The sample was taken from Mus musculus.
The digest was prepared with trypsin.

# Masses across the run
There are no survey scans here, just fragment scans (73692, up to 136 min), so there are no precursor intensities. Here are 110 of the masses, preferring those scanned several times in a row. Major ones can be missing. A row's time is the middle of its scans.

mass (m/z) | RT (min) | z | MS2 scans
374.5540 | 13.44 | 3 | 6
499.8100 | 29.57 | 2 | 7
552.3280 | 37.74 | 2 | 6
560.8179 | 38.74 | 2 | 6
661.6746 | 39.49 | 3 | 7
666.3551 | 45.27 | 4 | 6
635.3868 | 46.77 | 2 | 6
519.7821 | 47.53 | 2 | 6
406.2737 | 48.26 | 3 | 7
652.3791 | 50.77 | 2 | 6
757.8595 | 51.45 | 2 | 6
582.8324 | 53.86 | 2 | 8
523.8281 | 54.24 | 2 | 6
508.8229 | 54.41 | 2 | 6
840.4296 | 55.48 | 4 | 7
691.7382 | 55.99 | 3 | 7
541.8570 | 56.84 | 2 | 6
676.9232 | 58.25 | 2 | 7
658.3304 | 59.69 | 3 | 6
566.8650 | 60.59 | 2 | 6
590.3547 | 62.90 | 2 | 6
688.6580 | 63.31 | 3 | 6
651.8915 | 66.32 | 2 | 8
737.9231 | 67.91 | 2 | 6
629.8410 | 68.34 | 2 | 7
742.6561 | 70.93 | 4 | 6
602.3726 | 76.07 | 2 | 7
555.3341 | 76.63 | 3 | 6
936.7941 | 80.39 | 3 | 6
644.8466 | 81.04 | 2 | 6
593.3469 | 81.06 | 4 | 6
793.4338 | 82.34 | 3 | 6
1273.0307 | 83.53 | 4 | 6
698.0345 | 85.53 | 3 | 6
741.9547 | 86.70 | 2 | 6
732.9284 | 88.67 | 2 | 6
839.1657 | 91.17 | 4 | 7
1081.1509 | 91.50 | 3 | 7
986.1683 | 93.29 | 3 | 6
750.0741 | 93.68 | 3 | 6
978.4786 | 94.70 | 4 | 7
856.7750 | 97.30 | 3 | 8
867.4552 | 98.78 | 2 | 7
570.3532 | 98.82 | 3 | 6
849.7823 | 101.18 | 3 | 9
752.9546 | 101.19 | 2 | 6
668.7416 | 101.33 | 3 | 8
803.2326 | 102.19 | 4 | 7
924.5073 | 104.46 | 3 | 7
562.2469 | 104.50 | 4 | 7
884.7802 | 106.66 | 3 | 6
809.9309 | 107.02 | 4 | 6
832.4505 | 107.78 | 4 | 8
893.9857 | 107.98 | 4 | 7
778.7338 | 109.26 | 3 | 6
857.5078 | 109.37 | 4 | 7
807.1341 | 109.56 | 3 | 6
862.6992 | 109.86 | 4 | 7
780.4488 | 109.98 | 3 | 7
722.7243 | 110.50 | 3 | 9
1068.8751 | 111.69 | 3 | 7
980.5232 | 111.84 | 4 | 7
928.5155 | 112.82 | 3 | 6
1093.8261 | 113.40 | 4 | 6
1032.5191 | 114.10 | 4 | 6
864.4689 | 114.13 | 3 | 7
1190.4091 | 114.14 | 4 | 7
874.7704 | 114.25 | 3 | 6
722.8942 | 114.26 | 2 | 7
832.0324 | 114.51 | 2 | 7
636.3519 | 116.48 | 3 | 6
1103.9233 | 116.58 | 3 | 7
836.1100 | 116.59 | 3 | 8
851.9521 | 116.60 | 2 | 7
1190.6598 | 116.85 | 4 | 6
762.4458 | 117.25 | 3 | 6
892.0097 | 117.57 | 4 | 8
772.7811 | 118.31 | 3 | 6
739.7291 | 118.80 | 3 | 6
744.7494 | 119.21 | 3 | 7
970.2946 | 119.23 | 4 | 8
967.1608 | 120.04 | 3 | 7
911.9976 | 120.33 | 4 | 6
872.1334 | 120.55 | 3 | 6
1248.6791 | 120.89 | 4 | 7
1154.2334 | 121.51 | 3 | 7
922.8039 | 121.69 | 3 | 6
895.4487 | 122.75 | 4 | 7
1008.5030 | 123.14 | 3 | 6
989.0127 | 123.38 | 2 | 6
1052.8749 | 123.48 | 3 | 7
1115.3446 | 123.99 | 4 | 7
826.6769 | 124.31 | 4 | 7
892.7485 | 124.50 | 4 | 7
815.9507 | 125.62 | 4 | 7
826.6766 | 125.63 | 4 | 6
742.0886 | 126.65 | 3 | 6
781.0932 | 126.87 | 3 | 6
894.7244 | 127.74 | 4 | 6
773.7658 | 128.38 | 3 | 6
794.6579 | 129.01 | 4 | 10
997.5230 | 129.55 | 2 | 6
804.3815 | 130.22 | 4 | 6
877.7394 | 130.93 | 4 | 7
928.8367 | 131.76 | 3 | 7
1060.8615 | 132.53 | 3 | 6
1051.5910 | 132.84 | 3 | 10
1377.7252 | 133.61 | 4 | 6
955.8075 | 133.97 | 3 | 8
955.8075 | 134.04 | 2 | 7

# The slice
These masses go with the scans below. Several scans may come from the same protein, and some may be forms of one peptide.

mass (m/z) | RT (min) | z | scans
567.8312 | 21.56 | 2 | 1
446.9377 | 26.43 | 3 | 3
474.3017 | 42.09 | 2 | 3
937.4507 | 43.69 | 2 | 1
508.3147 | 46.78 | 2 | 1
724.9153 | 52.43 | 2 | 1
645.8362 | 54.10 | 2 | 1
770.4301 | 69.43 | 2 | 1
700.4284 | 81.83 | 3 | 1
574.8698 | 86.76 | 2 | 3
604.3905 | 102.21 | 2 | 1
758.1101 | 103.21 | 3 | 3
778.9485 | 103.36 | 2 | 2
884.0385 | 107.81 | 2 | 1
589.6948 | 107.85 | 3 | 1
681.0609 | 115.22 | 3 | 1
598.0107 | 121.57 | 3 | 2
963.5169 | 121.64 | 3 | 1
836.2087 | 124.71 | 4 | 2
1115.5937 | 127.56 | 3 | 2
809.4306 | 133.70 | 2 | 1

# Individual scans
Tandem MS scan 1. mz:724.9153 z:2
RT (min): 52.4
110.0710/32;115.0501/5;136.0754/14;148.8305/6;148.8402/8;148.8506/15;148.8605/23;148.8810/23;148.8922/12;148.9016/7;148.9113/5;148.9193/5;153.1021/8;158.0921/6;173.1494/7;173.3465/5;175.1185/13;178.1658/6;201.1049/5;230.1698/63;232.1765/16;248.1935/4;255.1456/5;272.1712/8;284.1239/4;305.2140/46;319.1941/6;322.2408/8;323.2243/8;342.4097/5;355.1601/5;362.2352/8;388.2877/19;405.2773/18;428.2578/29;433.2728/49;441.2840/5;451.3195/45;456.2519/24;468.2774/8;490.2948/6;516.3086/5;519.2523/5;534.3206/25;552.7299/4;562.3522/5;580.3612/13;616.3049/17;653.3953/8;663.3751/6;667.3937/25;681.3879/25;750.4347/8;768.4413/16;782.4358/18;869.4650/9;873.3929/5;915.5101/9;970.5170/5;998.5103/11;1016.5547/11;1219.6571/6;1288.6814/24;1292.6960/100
Putative peptide: (+304.21)-QTFTSEK(+304.21)
Match confidence: 99%
Source protein: Stalled ribosome sensor GCN1 (Gcn1, E9PVA8)
Fragment assignments:
451.32 → y(1)
580.36 → y(2)
667.39 → y(3)
768.44 → y(4)
915.51 → y(5)
1016.55 → y(6)
433.27 → b(1)
534.32 → b(2)
681.39 → b(3)
782.44 → b(4)
869.47 → b(5)
998.51 → b(6)
562.35 → y(2)-H2O
750.43 → y(4)-H2O
516.31 → b(2)-H2O
663.38 → b(3)-H2O
405.28 → a(1)
653.40 → a(3)
970.52 → a(6)
305.21 → whole tag

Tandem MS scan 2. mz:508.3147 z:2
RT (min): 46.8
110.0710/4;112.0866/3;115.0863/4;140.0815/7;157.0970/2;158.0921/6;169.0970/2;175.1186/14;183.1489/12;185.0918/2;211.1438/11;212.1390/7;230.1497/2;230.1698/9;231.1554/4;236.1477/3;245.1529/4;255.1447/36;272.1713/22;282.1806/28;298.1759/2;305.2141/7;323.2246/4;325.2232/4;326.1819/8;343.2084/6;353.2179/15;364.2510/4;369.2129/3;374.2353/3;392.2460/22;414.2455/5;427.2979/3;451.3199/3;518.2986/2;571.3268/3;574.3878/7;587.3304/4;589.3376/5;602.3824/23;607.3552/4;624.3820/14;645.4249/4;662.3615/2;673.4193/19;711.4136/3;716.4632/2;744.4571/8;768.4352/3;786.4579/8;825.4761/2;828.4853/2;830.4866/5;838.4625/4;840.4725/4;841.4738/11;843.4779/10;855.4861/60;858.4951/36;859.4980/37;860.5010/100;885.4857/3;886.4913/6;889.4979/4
Putative peptide: (+304.21)-SPLAAPR
Match confidence: 99%
Source protein: Stalled ribosome sensor GCN1 (Gcn1, E9PVA8)
Fragment assignments:
175.12 → y(1)
272.17 → y(2)
343.21 → y(3)
414.25 → y(4)
624.38 → y(6)
392.25 → b(1)
602.38 → b(3)
673.42 → b(4)
744.46 → b(5)
158.09 → y(1)-NH3
255.14 → y(2)-NH3
326.18 → y(3)-NH3
607.36 → y(6)-NH3
364.25 → a(1)
574.39 → a(3)
645.42 → a(4)
716.46 → a(5)
282.18 → internal PLA
353.22 → internal PLAA
112.09 → immonium R-NH3
305.21 → whole tag

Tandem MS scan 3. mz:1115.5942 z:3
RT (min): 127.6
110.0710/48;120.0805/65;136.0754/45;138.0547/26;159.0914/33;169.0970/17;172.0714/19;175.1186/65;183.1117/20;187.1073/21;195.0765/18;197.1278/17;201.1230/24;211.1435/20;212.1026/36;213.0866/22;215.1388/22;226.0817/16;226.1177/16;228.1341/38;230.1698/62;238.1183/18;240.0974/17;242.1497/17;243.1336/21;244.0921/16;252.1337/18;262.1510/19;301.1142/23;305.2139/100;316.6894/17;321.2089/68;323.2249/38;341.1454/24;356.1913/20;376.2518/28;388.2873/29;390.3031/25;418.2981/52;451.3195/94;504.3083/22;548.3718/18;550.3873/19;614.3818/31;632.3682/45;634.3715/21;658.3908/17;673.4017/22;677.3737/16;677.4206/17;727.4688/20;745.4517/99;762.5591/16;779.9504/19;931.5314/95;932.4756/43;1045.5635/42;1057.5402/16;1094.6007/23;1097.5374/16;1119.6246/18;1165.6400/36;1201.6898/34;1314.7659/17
Putative peptide: (+304.21)-AQQLWYAIIESQTETGTPYMLYK(+304.21) via the M+2 peak
Match confidence: 90%
Source protein: Ribonucleoside-diphosphate reductase large subunit (Rrm1, P07742)
Fragment assignments:
451.32 → y(1)
614.38 → y(2)
727.47 → y(3)
376.25 → b(1)
504.31 → b(2)
632.37 → b(3)
745.45 → b(4)
931.53 → b(5)
1094.60 → b(6)
1165.64 → b(7)
136.08 → immonium Y
159.09 → immonium W
305.21 → whole tag

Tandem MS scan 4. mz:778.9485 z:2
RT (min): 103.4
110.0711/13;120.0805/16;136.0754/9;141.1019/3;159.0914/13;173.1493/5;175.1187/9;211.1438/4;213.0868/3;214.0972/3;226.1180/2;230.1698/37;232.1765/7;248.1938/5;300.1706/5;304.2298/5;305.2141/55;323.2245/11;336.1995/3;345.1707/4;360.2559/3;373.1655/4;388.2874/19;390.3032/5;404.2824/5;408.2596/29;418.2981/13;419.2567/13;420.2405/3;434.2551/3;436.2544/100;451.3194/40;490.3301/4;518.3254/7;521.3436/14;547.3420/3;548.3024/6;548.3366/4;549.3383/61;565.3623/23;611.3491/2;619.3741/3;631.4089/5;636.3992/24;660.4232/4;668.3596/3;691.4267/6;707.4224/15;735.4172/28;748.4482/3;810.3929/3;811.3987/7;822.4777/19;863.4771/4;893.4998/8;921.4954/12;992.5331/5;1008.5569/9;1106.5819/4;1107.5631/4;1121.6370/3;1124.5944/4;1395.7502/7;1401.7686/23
Putative peptide: (+304.21)-MIWWANK(+304.21)
Match confidence: 99%
Source protein: Stalled ribosome sensor GCN1 (Gcn1, E9PVA8)
Fragment assignments:
451.32 → y(1)
565.36 → y(2)
636.40 → y(3)
822.48 → y(4)
1008.56 → y(5)
1121.64 → y(6)
436.25 → b(1)
549.34 → b(2)
735.42 → b(3)
921.50 → b(4)
992.53 → b(5)
1106.58 → b(6)
548.34 → y(2)-NH3
619.37 → y(3)-NH3
408.26 → a(1)
521.34 → a(2)
707.42 → a(3)
893.50 → a(4)
300.17 → internal IW
345.17 → internal WW-CO
373.17 → internal WW
159.09 → immonium W
305.21 → whole tag

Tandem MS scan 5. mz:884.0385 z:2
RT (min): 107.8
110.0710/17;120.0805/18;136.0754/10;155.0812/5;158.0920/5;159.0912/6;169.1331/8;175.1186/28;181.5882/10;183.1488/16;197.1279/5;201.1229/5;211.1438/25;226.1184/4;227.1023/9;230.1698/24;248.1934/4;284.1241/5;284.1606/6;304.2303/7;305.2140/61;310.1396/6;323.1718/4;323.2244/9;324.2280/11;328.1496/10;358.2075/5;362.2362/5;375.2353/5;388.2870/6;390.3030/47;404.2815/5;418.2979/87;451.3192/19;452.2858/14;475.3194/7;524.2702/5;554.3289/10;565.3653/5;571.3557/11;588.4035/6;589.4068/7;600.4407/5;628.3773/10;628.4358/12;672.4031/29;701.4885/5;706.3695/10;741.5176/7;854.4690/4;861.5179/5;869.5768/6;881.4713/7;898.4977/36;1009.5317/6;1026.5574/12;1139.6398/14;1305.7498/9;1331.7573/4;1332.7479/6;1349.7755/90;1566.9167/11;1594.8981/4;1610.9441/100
Putative peptide: (+304.21)-LPLLQPETPVSLR
Match confidence: 99%
Source protein: Protein scribble homolog (Scrib, Q80U72)
Fragment assignments:
175.12 → y(1)
375.24 → y(3)
571.36 → y(5)
672.40 → y(6)
898.50 → y(8)
1026.56 → y(9)
1139.64 → y(10)
1349.78 → y(12)
418.30 → b(1)
628.44 → b(3)
741.52 → b(4)
869.58 → b(5)
158.09 → y(1)-NH3
358.21 → y(3)-NH3
554.33 → y(5)-NH3
881.47 → y(8)-NH3
1009.53 → y(9)-NH3
1331.76 → y(12)-H2O
1332.75 → y(12)-NH3
390.30 → a(1)
600.44 → a(3)
169.13 → internal PV-CO
183.15 → internal PL-CO
197.13 → internal PV
201.12 → internal SL
211.14 → internal PL
226.12 → internal QP
227.10 → internal PE
284.16 → internal PVS
310.14 → internal PET-H2O
324.23 → internal PLL
328.15 → internal PET
452.29 → internal PLLQ
524.27 → internal PETPV
305.21 → whole tag

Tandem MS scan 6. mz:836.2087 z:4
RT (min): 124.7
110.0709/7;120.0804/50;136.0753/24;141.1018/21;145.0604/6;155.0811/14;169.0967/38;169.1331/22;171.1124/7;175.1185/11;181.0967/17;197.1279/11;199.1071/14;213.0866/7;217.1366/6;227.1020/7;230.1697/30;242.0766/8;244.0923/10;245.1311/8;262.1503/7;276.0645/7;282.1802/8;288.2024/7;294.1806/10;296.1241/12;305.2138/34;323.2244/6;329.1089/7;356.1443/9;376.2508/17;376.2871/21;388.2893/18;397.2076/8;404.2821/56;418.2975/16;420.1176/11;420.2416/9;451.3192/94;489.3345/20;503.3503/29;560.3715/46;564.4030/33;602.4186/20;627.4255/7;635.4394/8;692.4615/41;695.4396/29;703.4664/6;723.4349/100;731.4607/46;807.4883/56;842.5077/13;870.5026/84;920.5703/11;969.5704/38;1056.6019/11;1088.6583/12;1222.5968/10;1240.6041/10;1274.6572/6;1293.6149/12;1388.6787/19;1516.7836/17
Putative peptide: (+304.21)-VVGYFVSGC(+57.02)DPTIMGIGPVPAIN(+0.98)GALK(+304.21)
Match confidence: 99%
Source protein: 3-ketoacyl-CoA thiolase, mitochondrial (Acaa2, Q8BWT1)
Fragment assignments:
451.32 → y(1)
564.40 → y(2)
635.44 → y(3)
692.46 → y(4)
807.49 → y(5)
920.57 → y(6)
1088.66 → y(8)
404.28 → b(1)
503.35 → b(2)
560.37 → b(3)
723.43 → b(4)
870.50 → b(5)
969.57 → b(6)
1056.60 → b(7)
1388.68 → b(10)
376.29 → a(1)
695.44 → a(4)
842.51 → a(5)
141.10 → internal PA-CO
145.06 → internal SG
155.08 → internal GP
169.10 → internal PA
169.13 → internal PV-CO
171.11 → internal GI
181.10 → internal PT-H2O
197.13 → internal PV
199.11 → internal PT
213.09 → internal DP
217.14 → internal IM-CO
244.09 → internal N(+0.98)GA
245.13 → internal IM
276.06 → internal C(+57.02)D
282.18 → internal PAI
294.18 → internal PVP
397.21 → internal PAIN(+0.98)
420.12 → internal SGC(+57.02)D
120.08 → immonium F
136.08 → immonium Y
305.21 → whole tag

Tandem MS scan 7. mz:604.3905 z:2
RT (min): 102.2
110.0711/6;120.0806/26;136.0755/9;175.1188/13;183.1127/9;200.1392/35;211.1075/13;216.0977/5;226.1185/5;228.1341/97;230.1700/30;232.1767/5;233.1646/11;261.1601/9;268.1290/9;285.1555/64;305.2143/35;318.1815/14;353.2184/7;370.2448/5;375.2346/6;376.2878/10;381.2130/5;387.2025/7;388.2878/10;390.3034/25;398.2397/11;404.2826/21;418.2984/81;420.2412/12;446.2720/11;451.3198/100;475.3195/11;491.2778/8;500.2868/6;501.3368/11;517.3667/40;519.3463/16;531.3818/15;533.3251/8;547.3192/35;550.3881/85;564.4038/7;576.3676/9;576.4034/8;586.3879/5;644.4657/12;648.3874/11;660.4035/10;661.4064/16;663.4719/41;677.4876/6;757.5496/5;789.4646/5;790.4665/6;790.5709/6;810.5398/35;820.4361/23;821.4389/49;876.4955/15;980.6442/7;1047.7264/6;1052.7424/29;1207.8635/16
Putative peptide: NLGLFIVK(+304.21)
Match confidence: 99%
Source protein: CCA tRNA nucleotidyltransferase 1, mitochondrial (Trnt1, Q8K1J6)
Fragment assignments:
451.32 → y(1)
550.39 → y(2)
663.47 → y(3)
810.54 → y(4)
980.64 → y(6)
228.13 → b(2)
285.16 → b(3)
398.24 → b(4)
211.11 → b(2)-NH3
268.13 → b(3)-NH3
381.21 → b(4)-NH3
200.14 → a(2)
370.24 → a(4)
233.16 → internal LF-CO
261.16 → internal LF
318.18 → internal GLF
120.08 → immonium F
305.21 → whole tag

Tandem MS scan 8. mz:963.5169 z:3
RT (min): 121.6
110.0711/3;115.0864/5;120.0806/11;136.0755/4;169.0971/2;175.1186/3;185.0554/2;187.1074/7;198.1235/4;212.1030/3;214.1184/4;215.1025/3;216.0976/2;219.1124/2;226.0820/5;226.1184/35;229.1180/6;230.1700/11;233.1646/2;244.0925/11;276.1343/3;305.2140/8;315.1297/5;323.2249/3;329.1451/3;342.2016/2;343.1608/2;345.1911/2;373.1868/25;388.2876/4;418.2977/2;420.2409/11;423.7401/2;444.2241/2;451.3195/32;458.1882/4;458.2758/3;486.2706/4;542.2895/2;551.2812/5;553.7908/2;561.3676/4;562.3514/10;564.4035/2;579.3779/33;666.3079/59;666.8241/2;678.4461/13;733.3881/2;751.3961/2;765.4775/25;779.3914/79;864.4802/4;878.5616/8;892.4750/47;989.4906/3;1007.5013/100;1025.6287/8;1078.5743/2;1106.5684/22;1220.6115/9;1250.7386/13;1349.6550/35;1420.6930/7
Putative peptide: (+304.21)-DMDLIDVNEAFAPQFLSVQK(+304.21)
Match confidence: 99%
Source protein: 3-ketoacyl-CoA thiolase, mitochondrial (Acaa2, Q8BWT1)
Fragment assignments:
451.32 → y(1)
579.38 → y(2)
678.45 → y(3)
765.48 → y(4)
878.56 → y(5)
1025.63 → y(6)
1250.74 → y(8)
420.24 → b(1)
551.28 → b(2)
666.31 → b(3)
779.39 → b(4)
892.48 → b(5)
1007.50 → b(6)
1106.57 → b(7)
1220.61 → b(8)
1349.66 → b(9)
1420.69 → b(10)
561.37 → y(2)-H2O
562.35 → y(2)-NH3
989.49 → b(6)-H2O
751.40 → a(4)
864.48 → a(5)
1078.57 → a(7)
169.10 → internal AP
187.11 → internal SV
198.12 → internal PQ-CO
214.12 → internal VN
215.10 → internal DV
216.10 → internal NE-CO
219.11 → internal AF
226.08 → internal NE-H2O
226.12 → internal PQ
229.12 → internal DL
244.09 → internal NE
276.13 → internal QF
315.13 → internal NEA
329.15 → internal DVN
342.20 → internal DLI
343.16 → internal VNE
373.19 → internal PQF
444.22 → internal FAPQ
458.19 → internal DVNE
486.27 → internal PQFL
120.08 → immonium F
305.21 → whole tag

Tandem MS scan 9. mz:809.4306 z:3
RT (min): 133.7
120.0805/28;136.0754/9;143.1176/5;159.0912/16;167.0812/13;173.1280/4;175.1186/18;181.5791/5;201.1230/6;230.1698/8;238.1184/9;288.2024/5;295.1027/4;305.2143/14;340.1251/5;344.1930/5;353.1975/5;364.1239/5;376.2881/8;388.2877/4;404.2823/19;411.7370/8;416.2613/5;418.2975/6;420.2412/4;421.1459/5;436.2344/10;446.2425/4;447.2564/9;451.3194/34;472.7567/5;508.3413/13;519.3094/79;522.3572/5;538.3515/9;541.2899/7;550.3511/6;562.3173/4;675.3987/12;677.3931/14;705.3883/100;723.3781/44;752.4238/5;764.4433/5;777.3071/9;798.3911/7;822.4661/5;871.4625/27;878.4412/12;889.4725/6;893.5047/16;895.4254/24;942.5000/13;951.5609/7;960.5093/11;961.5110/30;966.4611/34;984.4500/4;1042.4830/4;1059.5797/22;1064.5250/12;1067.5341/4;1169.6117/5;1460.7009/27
Putative peptide: (+304.21)-EGALFAFEMLC(+57.02)TMLGK(+304.21)
Match confidence: 90%
Source protein: Stalled ribosome sensor GCN1 (Gcn1, E9PVA8)
Fragment assignments:
451.32 → y(1)
508.34 → y(2)
562.32 → b(3)
675.40 → b(4)
822.47 → b(5)
893.50 → b(6)
1169.61 → b(8)
120.08 → immonium F
305.21 → whole tag

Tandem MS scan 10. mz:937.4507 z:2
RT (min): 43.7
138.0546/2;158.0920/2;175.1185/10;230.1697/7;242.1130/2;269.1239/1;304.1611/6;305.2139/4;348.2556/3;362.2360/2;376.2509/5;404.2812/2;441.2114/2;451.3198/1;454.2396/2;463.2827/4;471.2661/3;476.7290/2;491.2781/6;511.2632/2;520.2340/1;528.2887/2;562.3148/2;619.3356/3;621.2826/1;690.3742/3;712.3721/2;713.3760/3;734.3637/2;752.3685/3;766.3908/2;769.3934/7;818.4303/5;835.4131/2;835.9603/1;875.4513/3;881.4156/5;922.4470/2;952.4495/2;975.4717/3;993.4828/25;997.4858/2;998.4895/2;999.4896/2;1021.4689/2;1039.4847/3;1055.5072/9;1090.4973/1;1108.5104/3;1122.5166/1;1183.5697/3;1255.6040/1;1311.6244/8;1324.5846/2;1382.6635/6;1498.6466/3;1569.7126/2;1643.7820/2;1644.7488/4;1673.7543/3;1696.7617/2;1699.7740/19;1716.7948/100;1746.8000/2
Putative peptide: (+304.21)-ASSSEDASTLTSEER
Match confidence: 99%
Source protein: Leucine-zipper-like transcriptional regulator 1 (Lztr1, Q9CQ33)
Fragment assignments:
175.12 → y(1)
304.16 → y(2)
520.23 → y(4)
621.28 → y(5)
734.36 → y(6)
835.41 → y(7)
922.45 → y(8)
993.48 → y(9)
1108.51 → y(10)
1324.58 → y(12)
1498.65 → y(14)
376.25 → b(1)
463.28 → b(2)
766.39 → b(5)
881.42 → b(6)
952.45 → b(7)
1039.48 → b(8)
1699.77 → b(14)
158.09 → y(1)-NH3
975.47 → y(9)-H2O
1090.50 → y(10)-H2O
619.34 → b(4)-H2O
1021.47 → b(8)-H2O
1122.52 → b(9)-H2O
348.26 → a(1)
305.21 → whole tag

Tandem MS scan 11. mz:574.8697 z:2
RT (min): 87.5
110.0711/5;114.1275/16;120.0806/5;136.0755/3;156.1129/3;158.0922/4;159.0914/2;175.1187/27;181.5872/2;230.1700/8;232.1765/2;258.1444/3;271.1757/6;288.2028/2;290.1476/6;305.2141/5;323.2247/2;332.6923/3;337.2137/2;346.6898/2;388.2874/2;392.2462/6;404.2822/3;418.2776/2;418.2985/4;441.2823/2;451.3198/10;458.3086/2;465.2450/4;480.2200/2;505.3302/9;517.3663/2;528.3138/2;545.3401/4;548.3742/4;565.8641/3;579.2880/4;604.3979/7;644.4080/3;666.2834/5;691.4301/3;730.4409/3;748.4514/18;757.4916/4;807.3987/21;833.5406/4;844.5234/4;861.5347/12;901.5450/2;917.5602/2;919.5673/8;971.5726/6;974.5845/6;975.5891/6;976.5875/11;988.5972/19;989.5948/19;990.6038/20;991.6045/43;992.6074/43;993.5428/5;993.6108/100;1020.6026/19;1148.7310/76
Putative peptide: (+304.21)-SLVSGLIR
Match confidence: 99%
Source protein: Stalled ribosome sensor GCN1 (Gcn1, E9PVA8)
Fragment assignments:
175.12 → y(1)
288.20 → y(2)
458.31 → y(4)
545.34 → y(5)
644.41 → y(6)
757.49 → y(7)
392.25 → b(1)
505.33 → b(2)
604.40 → b(3)
691.43 → b(4)
748.45 → b(5)
861.53 → b(6)
158.09 → y(1)-NH3
271.18 → y(2)-NH3
441.28 → y(4)-NH3
528.31 → y(5)-NH3
730.44 → b(5)-H2O
833.54 → a(6)
565.86 → precursor-H2O 2+
1148.73 → precursor
305.21 → whole tag

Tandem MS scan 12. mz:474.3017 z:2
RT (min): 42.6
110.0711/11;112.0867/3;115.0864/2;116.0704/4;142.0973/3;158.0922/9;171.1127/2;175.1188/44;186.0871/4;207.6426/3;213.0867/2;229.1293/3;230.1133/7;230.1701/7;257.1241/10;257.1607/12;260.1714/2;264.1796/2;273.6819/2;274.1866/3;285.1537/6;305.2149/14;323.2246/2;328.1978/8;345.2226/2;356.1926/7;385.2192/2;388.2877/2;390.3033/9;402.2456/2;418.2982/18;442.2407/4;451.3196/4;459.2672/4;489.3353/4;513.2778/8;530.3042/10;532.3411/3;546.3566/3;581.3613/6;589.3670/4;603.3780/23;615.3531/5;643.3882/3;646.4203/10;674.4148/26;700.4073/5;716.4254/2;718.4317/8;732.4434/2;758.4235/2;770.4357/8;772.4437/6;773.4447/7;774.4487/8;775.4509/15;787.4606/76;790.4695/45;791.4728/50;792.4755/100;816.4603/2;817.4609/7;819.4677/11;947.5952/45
Putative peptide: (+304.21)-IAGGAVR
Match confidence: 99%
Source protein: CCA tRNA nucleotidyltransferase 1, mitochondrial (Trnt1, Q8K1J6)
Fragment assignments:
175.12 → y(1)
274.19 → y(2)
345.22 → y(3)
402.25 → y(4)
459.27 → y(5)
530.30 → y(6)
418.30 → b(1)
489.34 → b(2)
546.36 → b(3)
603.38 → b(4)
674.41 → b(5)
158.09 → y(1)-NH3
257.16 → y(2)-NH3
328.20 → y(3)-NH3
385.22 → y(4)-NH3
442.24 → y(5)-NH3
513.28 → y(6)-NH3
390.30 → a(1)
646.42 → a(5)
947.60 → precursor
186.09 → internal AGG
257.12 → internal AGGA
285.15 → internal GGAV
112.09 → immonium R-NH3
305.21 → whole tag

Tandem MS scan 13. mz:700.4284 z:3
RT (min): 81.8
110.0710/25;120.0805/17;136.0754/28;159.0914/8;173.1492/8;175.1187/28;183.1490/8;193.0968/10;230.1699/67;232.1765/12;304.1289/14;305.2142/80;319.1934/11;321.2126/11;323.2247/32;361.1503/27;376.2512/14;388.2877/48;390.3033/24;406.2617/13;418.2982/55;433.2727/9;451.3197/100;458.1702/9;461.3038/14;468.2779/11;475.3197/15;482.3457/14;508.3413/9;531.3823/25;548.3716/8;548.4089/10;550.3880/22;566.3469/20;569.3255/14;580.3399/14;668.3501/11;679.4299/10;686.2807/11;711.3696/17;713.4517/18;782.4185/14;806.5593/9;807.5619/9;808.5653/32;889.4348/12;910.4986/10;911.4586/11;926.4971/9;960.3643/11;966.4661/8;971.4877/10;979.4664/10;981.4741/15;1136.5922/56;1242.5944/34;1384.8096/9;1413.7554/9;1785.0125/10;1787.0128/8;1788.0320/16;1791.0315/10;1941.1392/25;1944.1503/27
Putative peptide: (+304.21)-LLK(+304.21)PEC(+57.02)ALDK(+304.21)
Match confidence: 99%
Source protein: Stalled ribosome sensor GCN1 (Gcn1, E9PVA8)
Fragment assignments:
451.32 → y(1)
566.35 → y(2)
679.43 → y(3)
910.50 → y(5)
1136.59 → y(7)
418.30 → b(1)
531.38 → b(2)
482.35 → b(3) 2+
390.30 → a(1)
458.17 → internal PEC(+57.02)A
686.28 → internal PEC(+57.02)ALD
305.21 → whole tag

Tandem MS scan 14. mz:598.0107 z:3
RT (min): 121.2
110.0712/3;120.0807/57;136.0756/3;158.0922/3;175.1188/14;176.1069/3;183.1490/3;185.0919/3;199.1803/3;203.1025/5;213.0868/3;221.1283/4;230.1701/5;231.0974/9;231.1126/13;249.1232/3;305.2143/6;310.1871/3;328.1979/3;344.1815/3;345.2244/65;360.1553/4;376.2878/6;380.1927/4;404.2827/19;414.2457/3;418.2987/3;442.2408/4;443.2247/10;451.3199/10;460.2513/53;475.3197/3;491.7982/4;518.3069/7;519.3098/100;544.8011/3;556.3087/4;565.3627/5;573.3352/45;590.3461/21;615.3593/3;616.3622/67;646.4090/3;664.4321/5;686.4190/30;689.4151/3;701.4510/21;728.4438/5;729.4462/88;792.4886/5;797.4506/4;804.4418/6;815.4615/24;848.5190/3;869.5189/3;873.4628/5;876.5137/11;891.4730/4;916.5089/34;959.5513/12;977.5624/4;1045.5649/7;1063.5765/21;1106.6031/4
Putative peptide: (+304.21)-VDPLFTELLN(+0.98)GIR
Match confidence: 99%
Source protein: Stalled ribosome sensor GCN1 (Gcn1, E9PVA8)
Fragment assignments:
175.12 → y(1)
345.22 → y(3)
460.25 → y(4)
573.34 → y(5)
686.42 → y(6)
815.46 → y(7)
916.51 → y(8)
1063.58 → y(9)
404.28 → b(1)
519.31 → b(2)
616.36 → b(3)
729.45 → b(4)
876.51 → b(5)
977.56 → b(6)
1106.60 → b(7)
158.09 → y(1)-NH3
328.20 → y(3)-NH3
442.24 → y(4)-H2O
443.22 → y(4)-NH3
556.31 → y(5)-NH3
797.45 → y(7)-H2O
1045.56 → y(9)-H2O
959.55 → b(6)-H2O
376.29 → a(1)
701.45 → a(4)
848.52 → a(5)
185.09 → internal DP-CO
203.10 → internal TE-CO
213.09 → internal DP
221.13 → internal FT-CO
231.10 → internal TE
231.11 → internal FT-H2O
249.12 → internal FT
344.18 → internal TEL
120.08 → immonium F
305.21 → whole tag

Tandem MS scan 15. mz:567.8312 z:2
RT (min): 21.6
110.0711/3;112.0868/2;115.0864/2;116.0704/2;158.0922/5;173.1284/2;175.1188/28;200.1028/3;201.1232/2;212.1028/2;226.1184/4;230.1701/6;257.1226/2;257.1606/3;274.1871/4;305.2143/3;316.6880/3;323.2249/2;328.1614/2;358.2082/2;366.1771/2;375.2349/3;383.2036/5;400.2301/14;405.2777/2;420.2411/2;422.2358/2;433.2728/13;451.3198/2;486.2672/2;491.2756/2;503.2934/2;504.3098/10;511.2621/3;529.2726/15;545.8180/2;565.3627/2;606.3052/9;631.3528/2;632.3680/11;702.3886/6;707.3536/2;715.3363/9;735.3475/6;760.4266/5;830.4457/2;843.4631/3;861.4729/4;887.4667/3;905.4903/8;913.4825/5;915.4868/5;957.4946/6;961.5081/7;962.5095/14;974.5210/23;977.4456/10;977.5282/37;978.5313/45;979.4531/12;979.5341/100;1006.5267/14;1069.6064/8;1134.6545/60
Putative peptide: (+304.21)-QAQQTVR
Match confidence: 99%
Source protein: Stalled ribosome sensor GCN1 (Gcn1, E9PVA8)
Fragment assignments:
175.12 → y(1)
274.19 → y(2)
375.23 → y(3)
503.29 → y(4)
631.35 → y(5)
702.39 → y(6)
433.27 → b(1)
504.31 → b(2)
632.37 → b(3)
760.43 → b(4)
861.47 → b(5)
158.09 → y(1)-NH3
257.16 → y(2)-NH3
358.21 → y(3)-NH3
486.27 → y(4)-NH3
843.46 → b(5)-H2O
405.28 → a(1)
1134.65 → precursor
112.09 → immonium R-NH3
305.21 → whole tag

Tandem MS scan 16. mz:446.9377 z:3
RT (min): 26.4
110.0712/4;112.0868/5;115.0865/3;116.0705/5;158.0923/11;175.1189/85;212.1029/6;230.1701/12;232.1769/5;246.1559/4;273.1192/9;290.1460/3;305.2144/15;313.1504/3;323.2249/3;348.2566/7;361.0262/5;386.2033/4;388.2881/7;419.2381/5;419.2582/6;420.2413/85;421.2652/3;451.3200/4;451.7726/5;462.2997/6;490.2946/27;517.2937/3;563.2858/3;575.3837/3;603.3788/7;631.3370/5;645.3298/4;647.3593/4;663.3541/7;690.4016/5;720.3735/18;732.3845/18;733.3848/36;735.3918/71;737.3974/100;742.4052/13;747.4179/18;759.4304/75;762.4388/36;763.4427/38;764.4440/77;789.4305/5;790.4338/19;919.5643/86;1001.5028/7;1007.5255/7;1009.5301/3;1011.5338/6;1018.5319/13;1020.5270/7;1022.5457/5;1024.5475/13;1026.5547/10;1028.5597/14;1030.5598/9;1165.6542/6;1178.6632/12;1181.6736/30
Putative peptide: (+304.21)-DPASGK(+304.21)R
Match confidence: 25%
Source protein: Transcription termination factor, RNA polymerase II (Ttf2, F6RQ10), if the peptide is right
Fragment assignments:
175.12 → y(1)
919.56 → y(6)
420.24 → b(1)
517.29 → b(2)
732.38 → b(5)
158.09 → y(1)-NH3
451.77 → y(6)-NH3 2+
313.15 → internal PASG
112.09 → immonium R-NH3
305.21 → whole tag

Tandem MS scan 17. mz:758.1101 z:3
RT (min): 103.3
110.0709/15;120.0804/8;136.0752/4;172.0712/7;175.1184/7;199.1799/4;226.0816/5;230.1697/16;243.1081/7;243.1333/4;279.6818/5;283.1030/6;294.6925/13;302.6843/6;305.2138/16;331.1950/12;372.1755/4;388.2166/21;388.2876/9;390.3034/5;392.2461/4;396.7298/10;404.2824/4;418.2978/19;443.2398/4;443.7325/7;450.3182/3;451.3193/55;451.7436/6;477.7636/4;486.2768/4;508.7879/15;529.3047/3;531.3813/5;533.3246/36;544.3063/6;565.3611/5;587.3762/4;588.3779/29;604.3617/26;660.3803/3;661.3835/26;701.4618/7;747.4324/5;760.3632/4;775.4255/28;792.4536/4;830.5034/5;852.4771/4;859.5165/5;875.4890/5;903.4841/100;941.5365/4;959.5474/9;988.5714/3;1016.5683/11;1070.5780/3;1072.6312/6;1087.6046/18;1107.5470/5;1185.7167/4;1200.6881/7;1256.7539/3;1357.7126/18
Putative peptide: (+304.21)-LDAGNQLALIEELHK(+304.21)
Match confidence: 99%
Source protein: Stalled ribosome sensor GCN1 (Gcn1, E9PVA8)
Fragment assignments:
451.32 → y(1)
588.38 → y(2)
294.69 → y(2) 2+
701.46 → y(3)
830.50 → y(4)
959.55 → y(5)
1072.63 → y(6)
1185.72 → y(7)
1256.75 → y(8)
418.30 → b(1)
533.32 → b(2)
604.36 → b(3)
661.38 → b(4)
775.43 → b(5)
903.48 → b(6)
1016.57 → b(7)
1087.60 → b(8)
1200.69 → b(9)
941.54 → y(5)-H2O
1070.58 → b(8)-NH3
390.30 → a(1)
747.43 → a(5)
875.49 → a(6)
988.57 → a(7)
172.07 → internal GN
243.11 → internal NQ
243.13 → internal IE
372.18 → internal IEE
110.07 → immonium H
305.21 → whole tag

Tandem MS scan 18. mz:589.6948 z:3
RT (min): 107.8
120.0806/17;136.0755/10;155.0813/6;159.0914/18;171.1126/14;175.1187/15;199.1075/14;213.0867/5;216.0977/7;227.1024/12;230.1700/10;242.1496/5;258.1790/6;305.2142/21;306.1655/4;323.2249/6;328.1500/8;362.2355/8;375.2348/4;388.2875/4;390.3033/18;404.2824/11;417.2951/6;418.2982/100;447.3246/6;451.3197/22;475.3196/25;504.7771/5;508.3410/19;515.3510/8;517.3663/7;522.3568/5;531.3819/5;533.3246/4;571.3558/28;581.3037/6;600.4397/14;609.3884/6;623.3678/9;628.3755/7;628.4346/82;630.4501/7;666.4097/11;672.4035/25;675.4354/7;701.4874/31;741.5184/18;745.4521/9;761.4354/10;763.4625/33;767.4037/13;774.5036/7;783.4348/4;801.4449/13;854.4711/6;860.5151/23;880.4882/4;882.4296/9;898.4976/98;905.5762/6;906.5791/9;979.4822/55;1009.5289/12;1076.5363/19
The same neutral mass as scan 5, in a different charge state and at about the same time. The peaks in common include scan 5's b(1), b(3), b(4), y(1), y(3), y(5), y(6) and y(8).
Putative peptide: (+304.21)-LPLLQPETPVSLR
Match confidence: 99%
Source protein: Protein scribble homolog (Scrib, Q80U72)
Fragment assignments:
175.12 → y(1)
375.23 → y(3)
571.36 → y(5)
672.40 → y(6)
801.44 → y(7)
898.50 → y(8)
418.30 → b(1)
515.35 → b(2)
628.43 → b(3)
741.52 → b(4)
783.43 → y(7)-H2O
880.49 → y(8)-H2O
1009.53 → y(9)-NH3
504.78 → y(9)-H2O 2+
390.30 → a(1)
600.44 → a(3)
171.11 → internal TP-CO
199.11 → internal TP
227.10 → internal PE
242.15 → internal LQ
328.15 → internal PET
305.21 → whole tag
Apparently also in the isolation window: (+304.21)-GILLFGPPGTGK(+304.21), charge 3, m/z 589.03; its peaks: y(1) 451.32, b(2) 475.32, y(2) 508.34, y(3) 609.39, y(4) 666.41, b(4) 701.49, y(5) 763.46, y(6) 860.52, b(6) 905.58

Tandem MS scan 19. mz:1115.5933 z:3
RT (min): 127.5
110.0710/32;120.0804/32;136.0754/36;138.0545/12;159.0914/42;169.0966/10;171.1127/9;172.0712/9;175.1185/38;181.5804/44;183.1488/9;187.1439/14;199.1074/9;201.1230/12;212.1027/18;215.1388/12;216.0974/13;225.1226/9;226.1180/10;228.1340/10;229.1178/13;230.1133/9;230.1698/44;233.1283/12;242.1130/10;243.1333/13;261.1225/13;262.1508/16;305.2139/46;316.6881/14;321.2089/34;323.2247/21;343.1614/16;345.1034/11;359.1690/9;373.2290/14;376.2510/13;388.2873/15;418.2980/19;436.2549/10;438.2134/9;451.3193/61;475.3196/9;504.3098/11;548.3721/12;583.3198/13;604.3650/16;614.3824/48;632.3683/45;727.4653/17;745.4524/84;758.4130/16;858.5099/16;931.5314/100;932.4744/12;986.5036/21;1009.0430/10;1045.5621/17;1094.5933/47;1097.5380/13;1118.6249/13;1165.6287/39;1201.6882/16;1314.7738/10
Putative peptide: (+304.21)-AQQLWYAIIESQTETGTPYMLYK(+304.21) via the M+2 peak
Match confidence: 99%
Source protein: Ribonucleoside-diphosphate reductase large subunit (Rrm1, P07742)
Fragment assignments:
451.32 → y(1)
614.38 → y(2)
727.47 → y(3)
858.51 → y(4)
1118.62 → y(6)
376.25 → b(1)
504.31 → b(2)
632.37 → b(3)
745.45 → b(4)
931.53 → b(5)
1094.59 → b(6)
1165.63 → b(7)
171.11 → internal TP-CO
199.11 → internal TP
212.10 → internal QT-H2O
215.14 → internal IE-CO
216.10 → internal SQ
225.12 → internal IE-H2O
230.11 → internal QT
233.13 → internal PY-CO
243.13 → internal IE
261.12 → internal PY
136.08 → immonium Y
159.09 → immonium W
305.21 → whole tag

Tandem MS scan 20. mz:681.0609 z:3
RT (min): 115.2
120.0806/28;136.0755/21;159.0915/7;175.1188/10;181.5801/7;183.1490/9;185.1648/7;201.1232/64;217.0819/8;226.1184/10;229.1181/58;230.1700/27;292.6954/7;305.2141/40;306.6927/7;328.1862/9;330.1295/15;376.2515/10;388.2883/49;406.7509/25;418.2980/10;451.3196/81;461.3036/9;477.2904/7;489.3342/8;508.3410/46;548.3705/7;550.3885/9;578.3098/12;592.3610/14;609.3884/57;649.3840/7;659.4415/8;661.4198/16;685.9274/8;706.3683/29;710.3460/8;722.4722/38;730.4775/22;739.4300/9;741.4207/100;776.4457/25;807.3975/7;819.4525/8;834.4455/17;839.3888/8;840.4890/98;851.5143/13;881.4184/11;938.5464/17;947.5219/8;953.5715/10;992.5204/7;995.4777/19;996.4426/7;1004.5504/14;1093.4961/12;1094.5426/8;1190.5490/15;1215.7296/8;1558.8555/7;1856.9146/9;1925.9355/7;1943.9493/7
Putative peptide: unassigned
Part of the spectrum fits: (+304.21)-SISFIPPDGEFELMR, charge 3, m/z 681.36; its peaks: y(1) 175.12, b(3) 592.36, b(4) 739.43, y(7) 881.42, y(8) 996.44, y(9) 1093.50, y(10) 1190.55

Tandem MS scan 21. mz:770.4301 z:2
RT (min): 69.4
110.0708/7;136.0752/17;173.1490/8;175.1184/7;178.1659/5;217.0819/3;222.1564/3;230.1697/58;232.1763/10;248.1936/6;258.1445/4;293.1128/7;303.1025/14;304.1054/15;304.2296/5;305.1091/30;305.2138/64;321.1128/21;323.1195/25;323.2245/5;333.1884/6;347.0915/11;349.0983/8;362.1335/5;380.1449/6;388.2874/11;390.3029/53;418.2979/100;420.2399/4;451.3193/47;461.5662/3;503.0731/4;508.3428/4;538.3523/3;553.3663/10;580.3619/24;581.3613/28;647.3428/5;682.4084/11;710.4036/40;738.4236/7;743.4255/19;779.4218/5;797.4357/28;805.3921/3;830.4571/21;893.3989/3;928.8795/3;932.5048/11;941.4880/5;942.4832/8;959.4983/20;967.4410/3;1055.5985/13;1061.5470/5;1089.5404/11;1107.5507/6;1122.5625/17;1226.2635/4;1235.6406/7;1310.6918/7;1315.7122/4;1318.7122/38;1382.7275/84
Putative peptide: (+304.21)-LYESYEK(+304.21)
Match confidence: 99%
Source protein: Ribonucleoside-diphosphate reductase large subunit (Rrm1, P07742)
Fragment assignments:
451.32 → y(1)
580.36 → y(2)
743.43 → y(3)
830.46 → y(4)
959.50 → y(5)
1122.56 → y(6)
418.30 → b(1)
581.36 → b(2)
710.40 → b(3)
797.44 → b(4)
1089.54 → b(6)
941.49 → y(5)-H2O
779.42 → b(4)-H2O
942.48 → b(5)-H2O
390.30 → a(1)
553.37 → a(2)
682.41 → a(3)
1061.55 → a(6)
217.08 → internal ES
293.11 → internal YE
362.13 → internal YES-H2O
380.14 → internal YES
136.08 → immonium Y
305.21 → whole tag

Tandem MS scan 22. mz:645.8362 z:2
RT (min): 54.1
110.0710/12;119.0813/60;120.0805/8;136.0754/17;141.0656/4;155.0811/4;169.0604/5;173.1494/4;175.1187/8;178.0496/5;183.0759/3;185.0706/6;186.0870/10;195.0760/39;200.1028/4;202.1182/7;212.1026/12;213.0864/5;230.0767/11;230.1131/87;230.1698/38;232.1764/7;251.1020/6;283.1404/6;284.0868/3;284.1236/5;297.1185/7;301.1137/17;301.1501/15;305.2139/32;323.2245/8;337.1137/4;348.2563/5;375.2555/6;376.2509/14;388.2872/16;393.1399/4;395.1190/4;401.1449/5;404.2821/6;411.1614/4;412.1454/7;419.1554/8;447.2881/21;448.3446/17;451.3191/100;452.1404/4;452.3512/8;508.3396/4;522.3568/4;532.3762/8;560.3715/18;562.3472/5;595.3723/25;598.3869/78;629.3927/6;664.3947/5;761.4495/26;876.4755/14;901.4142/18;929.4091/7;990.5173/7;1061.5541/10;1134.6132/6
Putative peptide: TQANDYFK(+304.21)
Match confidence: 99%
Source protein: Serine/threonine-protein phosphatase 5 (Ppp5c, Q60676)
Fragment assignments:
451.32 → y(1)
598.39 → y(2)
761.45 → y(3)
876.48 → y(4)
990.52 → y(5)
1061.55 → y(6)
230.11 → b(2)
301.15 → b(3)
212.10 → b(2)-H2O
213.09 → b(2)-NH3
283.14 → b(3)-H2O
284.12 → b(3)-NH3
202.12 → a(2)
186.09 → internal AN
200.10 → internal QA
230.08 → internal ND
301.11 → internal AND
393.14 → internal NDY
120.08 → immonium F
136.08 → immonium Y
305.21 → whole tag

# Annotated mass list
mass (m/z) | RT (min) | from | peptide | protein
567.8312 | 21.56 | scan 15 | (+304.21)-QAQQTVR | Gcn1
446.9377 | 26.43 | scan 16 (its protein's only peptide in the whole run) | (+304.21)-DPASGK(+304.21)R (only a guess) | Ttf2, if the peptide is right (rests on one peptide)
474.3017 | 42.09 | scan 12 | (+304.21)-IAGGAVR | Trnt1
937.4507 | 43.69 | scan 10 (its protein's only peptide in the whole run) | (+304.21)-ASSSEDASTLTSEER | Lztr1 (rests on one peptide)
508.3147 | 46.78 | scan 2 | (+304.21)-SPLAAPR | Gcn1
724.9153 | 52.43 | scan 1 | (+304.21)-QTFTSEK(+304.21) | Gcn1
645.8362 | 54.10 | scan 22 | TQANDYFK(+304.21) | Ppp5c
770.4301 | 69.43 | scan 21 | (+304.21)-LYESYEK(+304.21) | Rrm1
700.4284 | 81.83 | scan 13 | (+304.21)-LLK(+304.21)PEC(+57.02)ALDK(+304.21) | Gcn1
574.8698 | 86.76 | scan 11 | (+304.21)-SLVSGLIR | Gcn1
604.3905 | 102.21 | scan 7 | NLGLFIVK(+304.21) | Trnt1
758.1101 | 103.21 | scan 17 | (+304.21)-LDAGNQLALIEELHK(+304.21) | Gcn1
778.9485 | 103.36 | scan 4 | (+304.21)-MIWWANK(+304.21) | Gcn1
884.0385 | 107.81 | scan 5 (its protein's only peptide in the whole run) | (+304.21)-LPLLQPETPVSLR | Scrib (rests on one peptide)
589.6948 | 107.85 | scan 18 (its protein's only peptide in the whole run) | (+304.21)-LPLLQPETPVSLR | Scrib (rests on one peptide)
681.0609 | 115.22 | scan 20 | unassigned | -
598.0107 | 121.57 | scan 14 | (+304.21)-VDPLFTELLN(+0.98)GIR | Gcn1
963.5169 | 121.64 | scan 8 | (+304.21)-DMDLIDVNEAFAPQFLSVQK(+304.21) | Acaa2
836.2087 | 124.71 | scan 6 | (+304.21)-VVGYFVSGC(+57.02)DPTIMGIGPVPAIN(+0.98)GALK(+304.21) | Acaa2
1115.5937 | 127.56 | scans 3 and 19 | (+304.21)-AQQLWYAIIESQTETGTPYMLYK(+304.21) via the M+2 peak | Rrm1
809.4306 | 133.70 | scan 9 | (+304.21)-EGALFAFEMLC(+57.02)TMLGK(+304.21) | Gcn1

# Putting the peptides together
- Scans 1, 2, 4, 9, 11, 13, 14, 15 and 17: 9 peptides of Stalled ribosome sensor GCN1 (Gcn1, E9PVA8). These scans cover residues 523-529, 583-589, 890-896, 927-936, 1436-1451, 2192-2199, 2223-2237, 2381-2393 and 2573-2579 of its 2671 residues.
- Scans 3, 19 and 21: 2 peptides of Ribonucleoside-diphosphate reductase large subunit (Rrm1, P07742). These scans cover residues 370-376 and 386-408 of its 792 residues.
- Scans 6 and 8: 2 peptides of 3-ketoacyl-CoA thiolase, mitochondrial (Acaa2, Q8BWT1). These scans cover residues 279-305 and 313-332 of its 397 residues.
- Scans 7 and 12: 2 peptides of CCA tRNA nucleotidyltransferase 1, mitochondrial (Trnt1, Q8K1J6). These scans cover residues 61-67 and 321-328 of its 434 residues.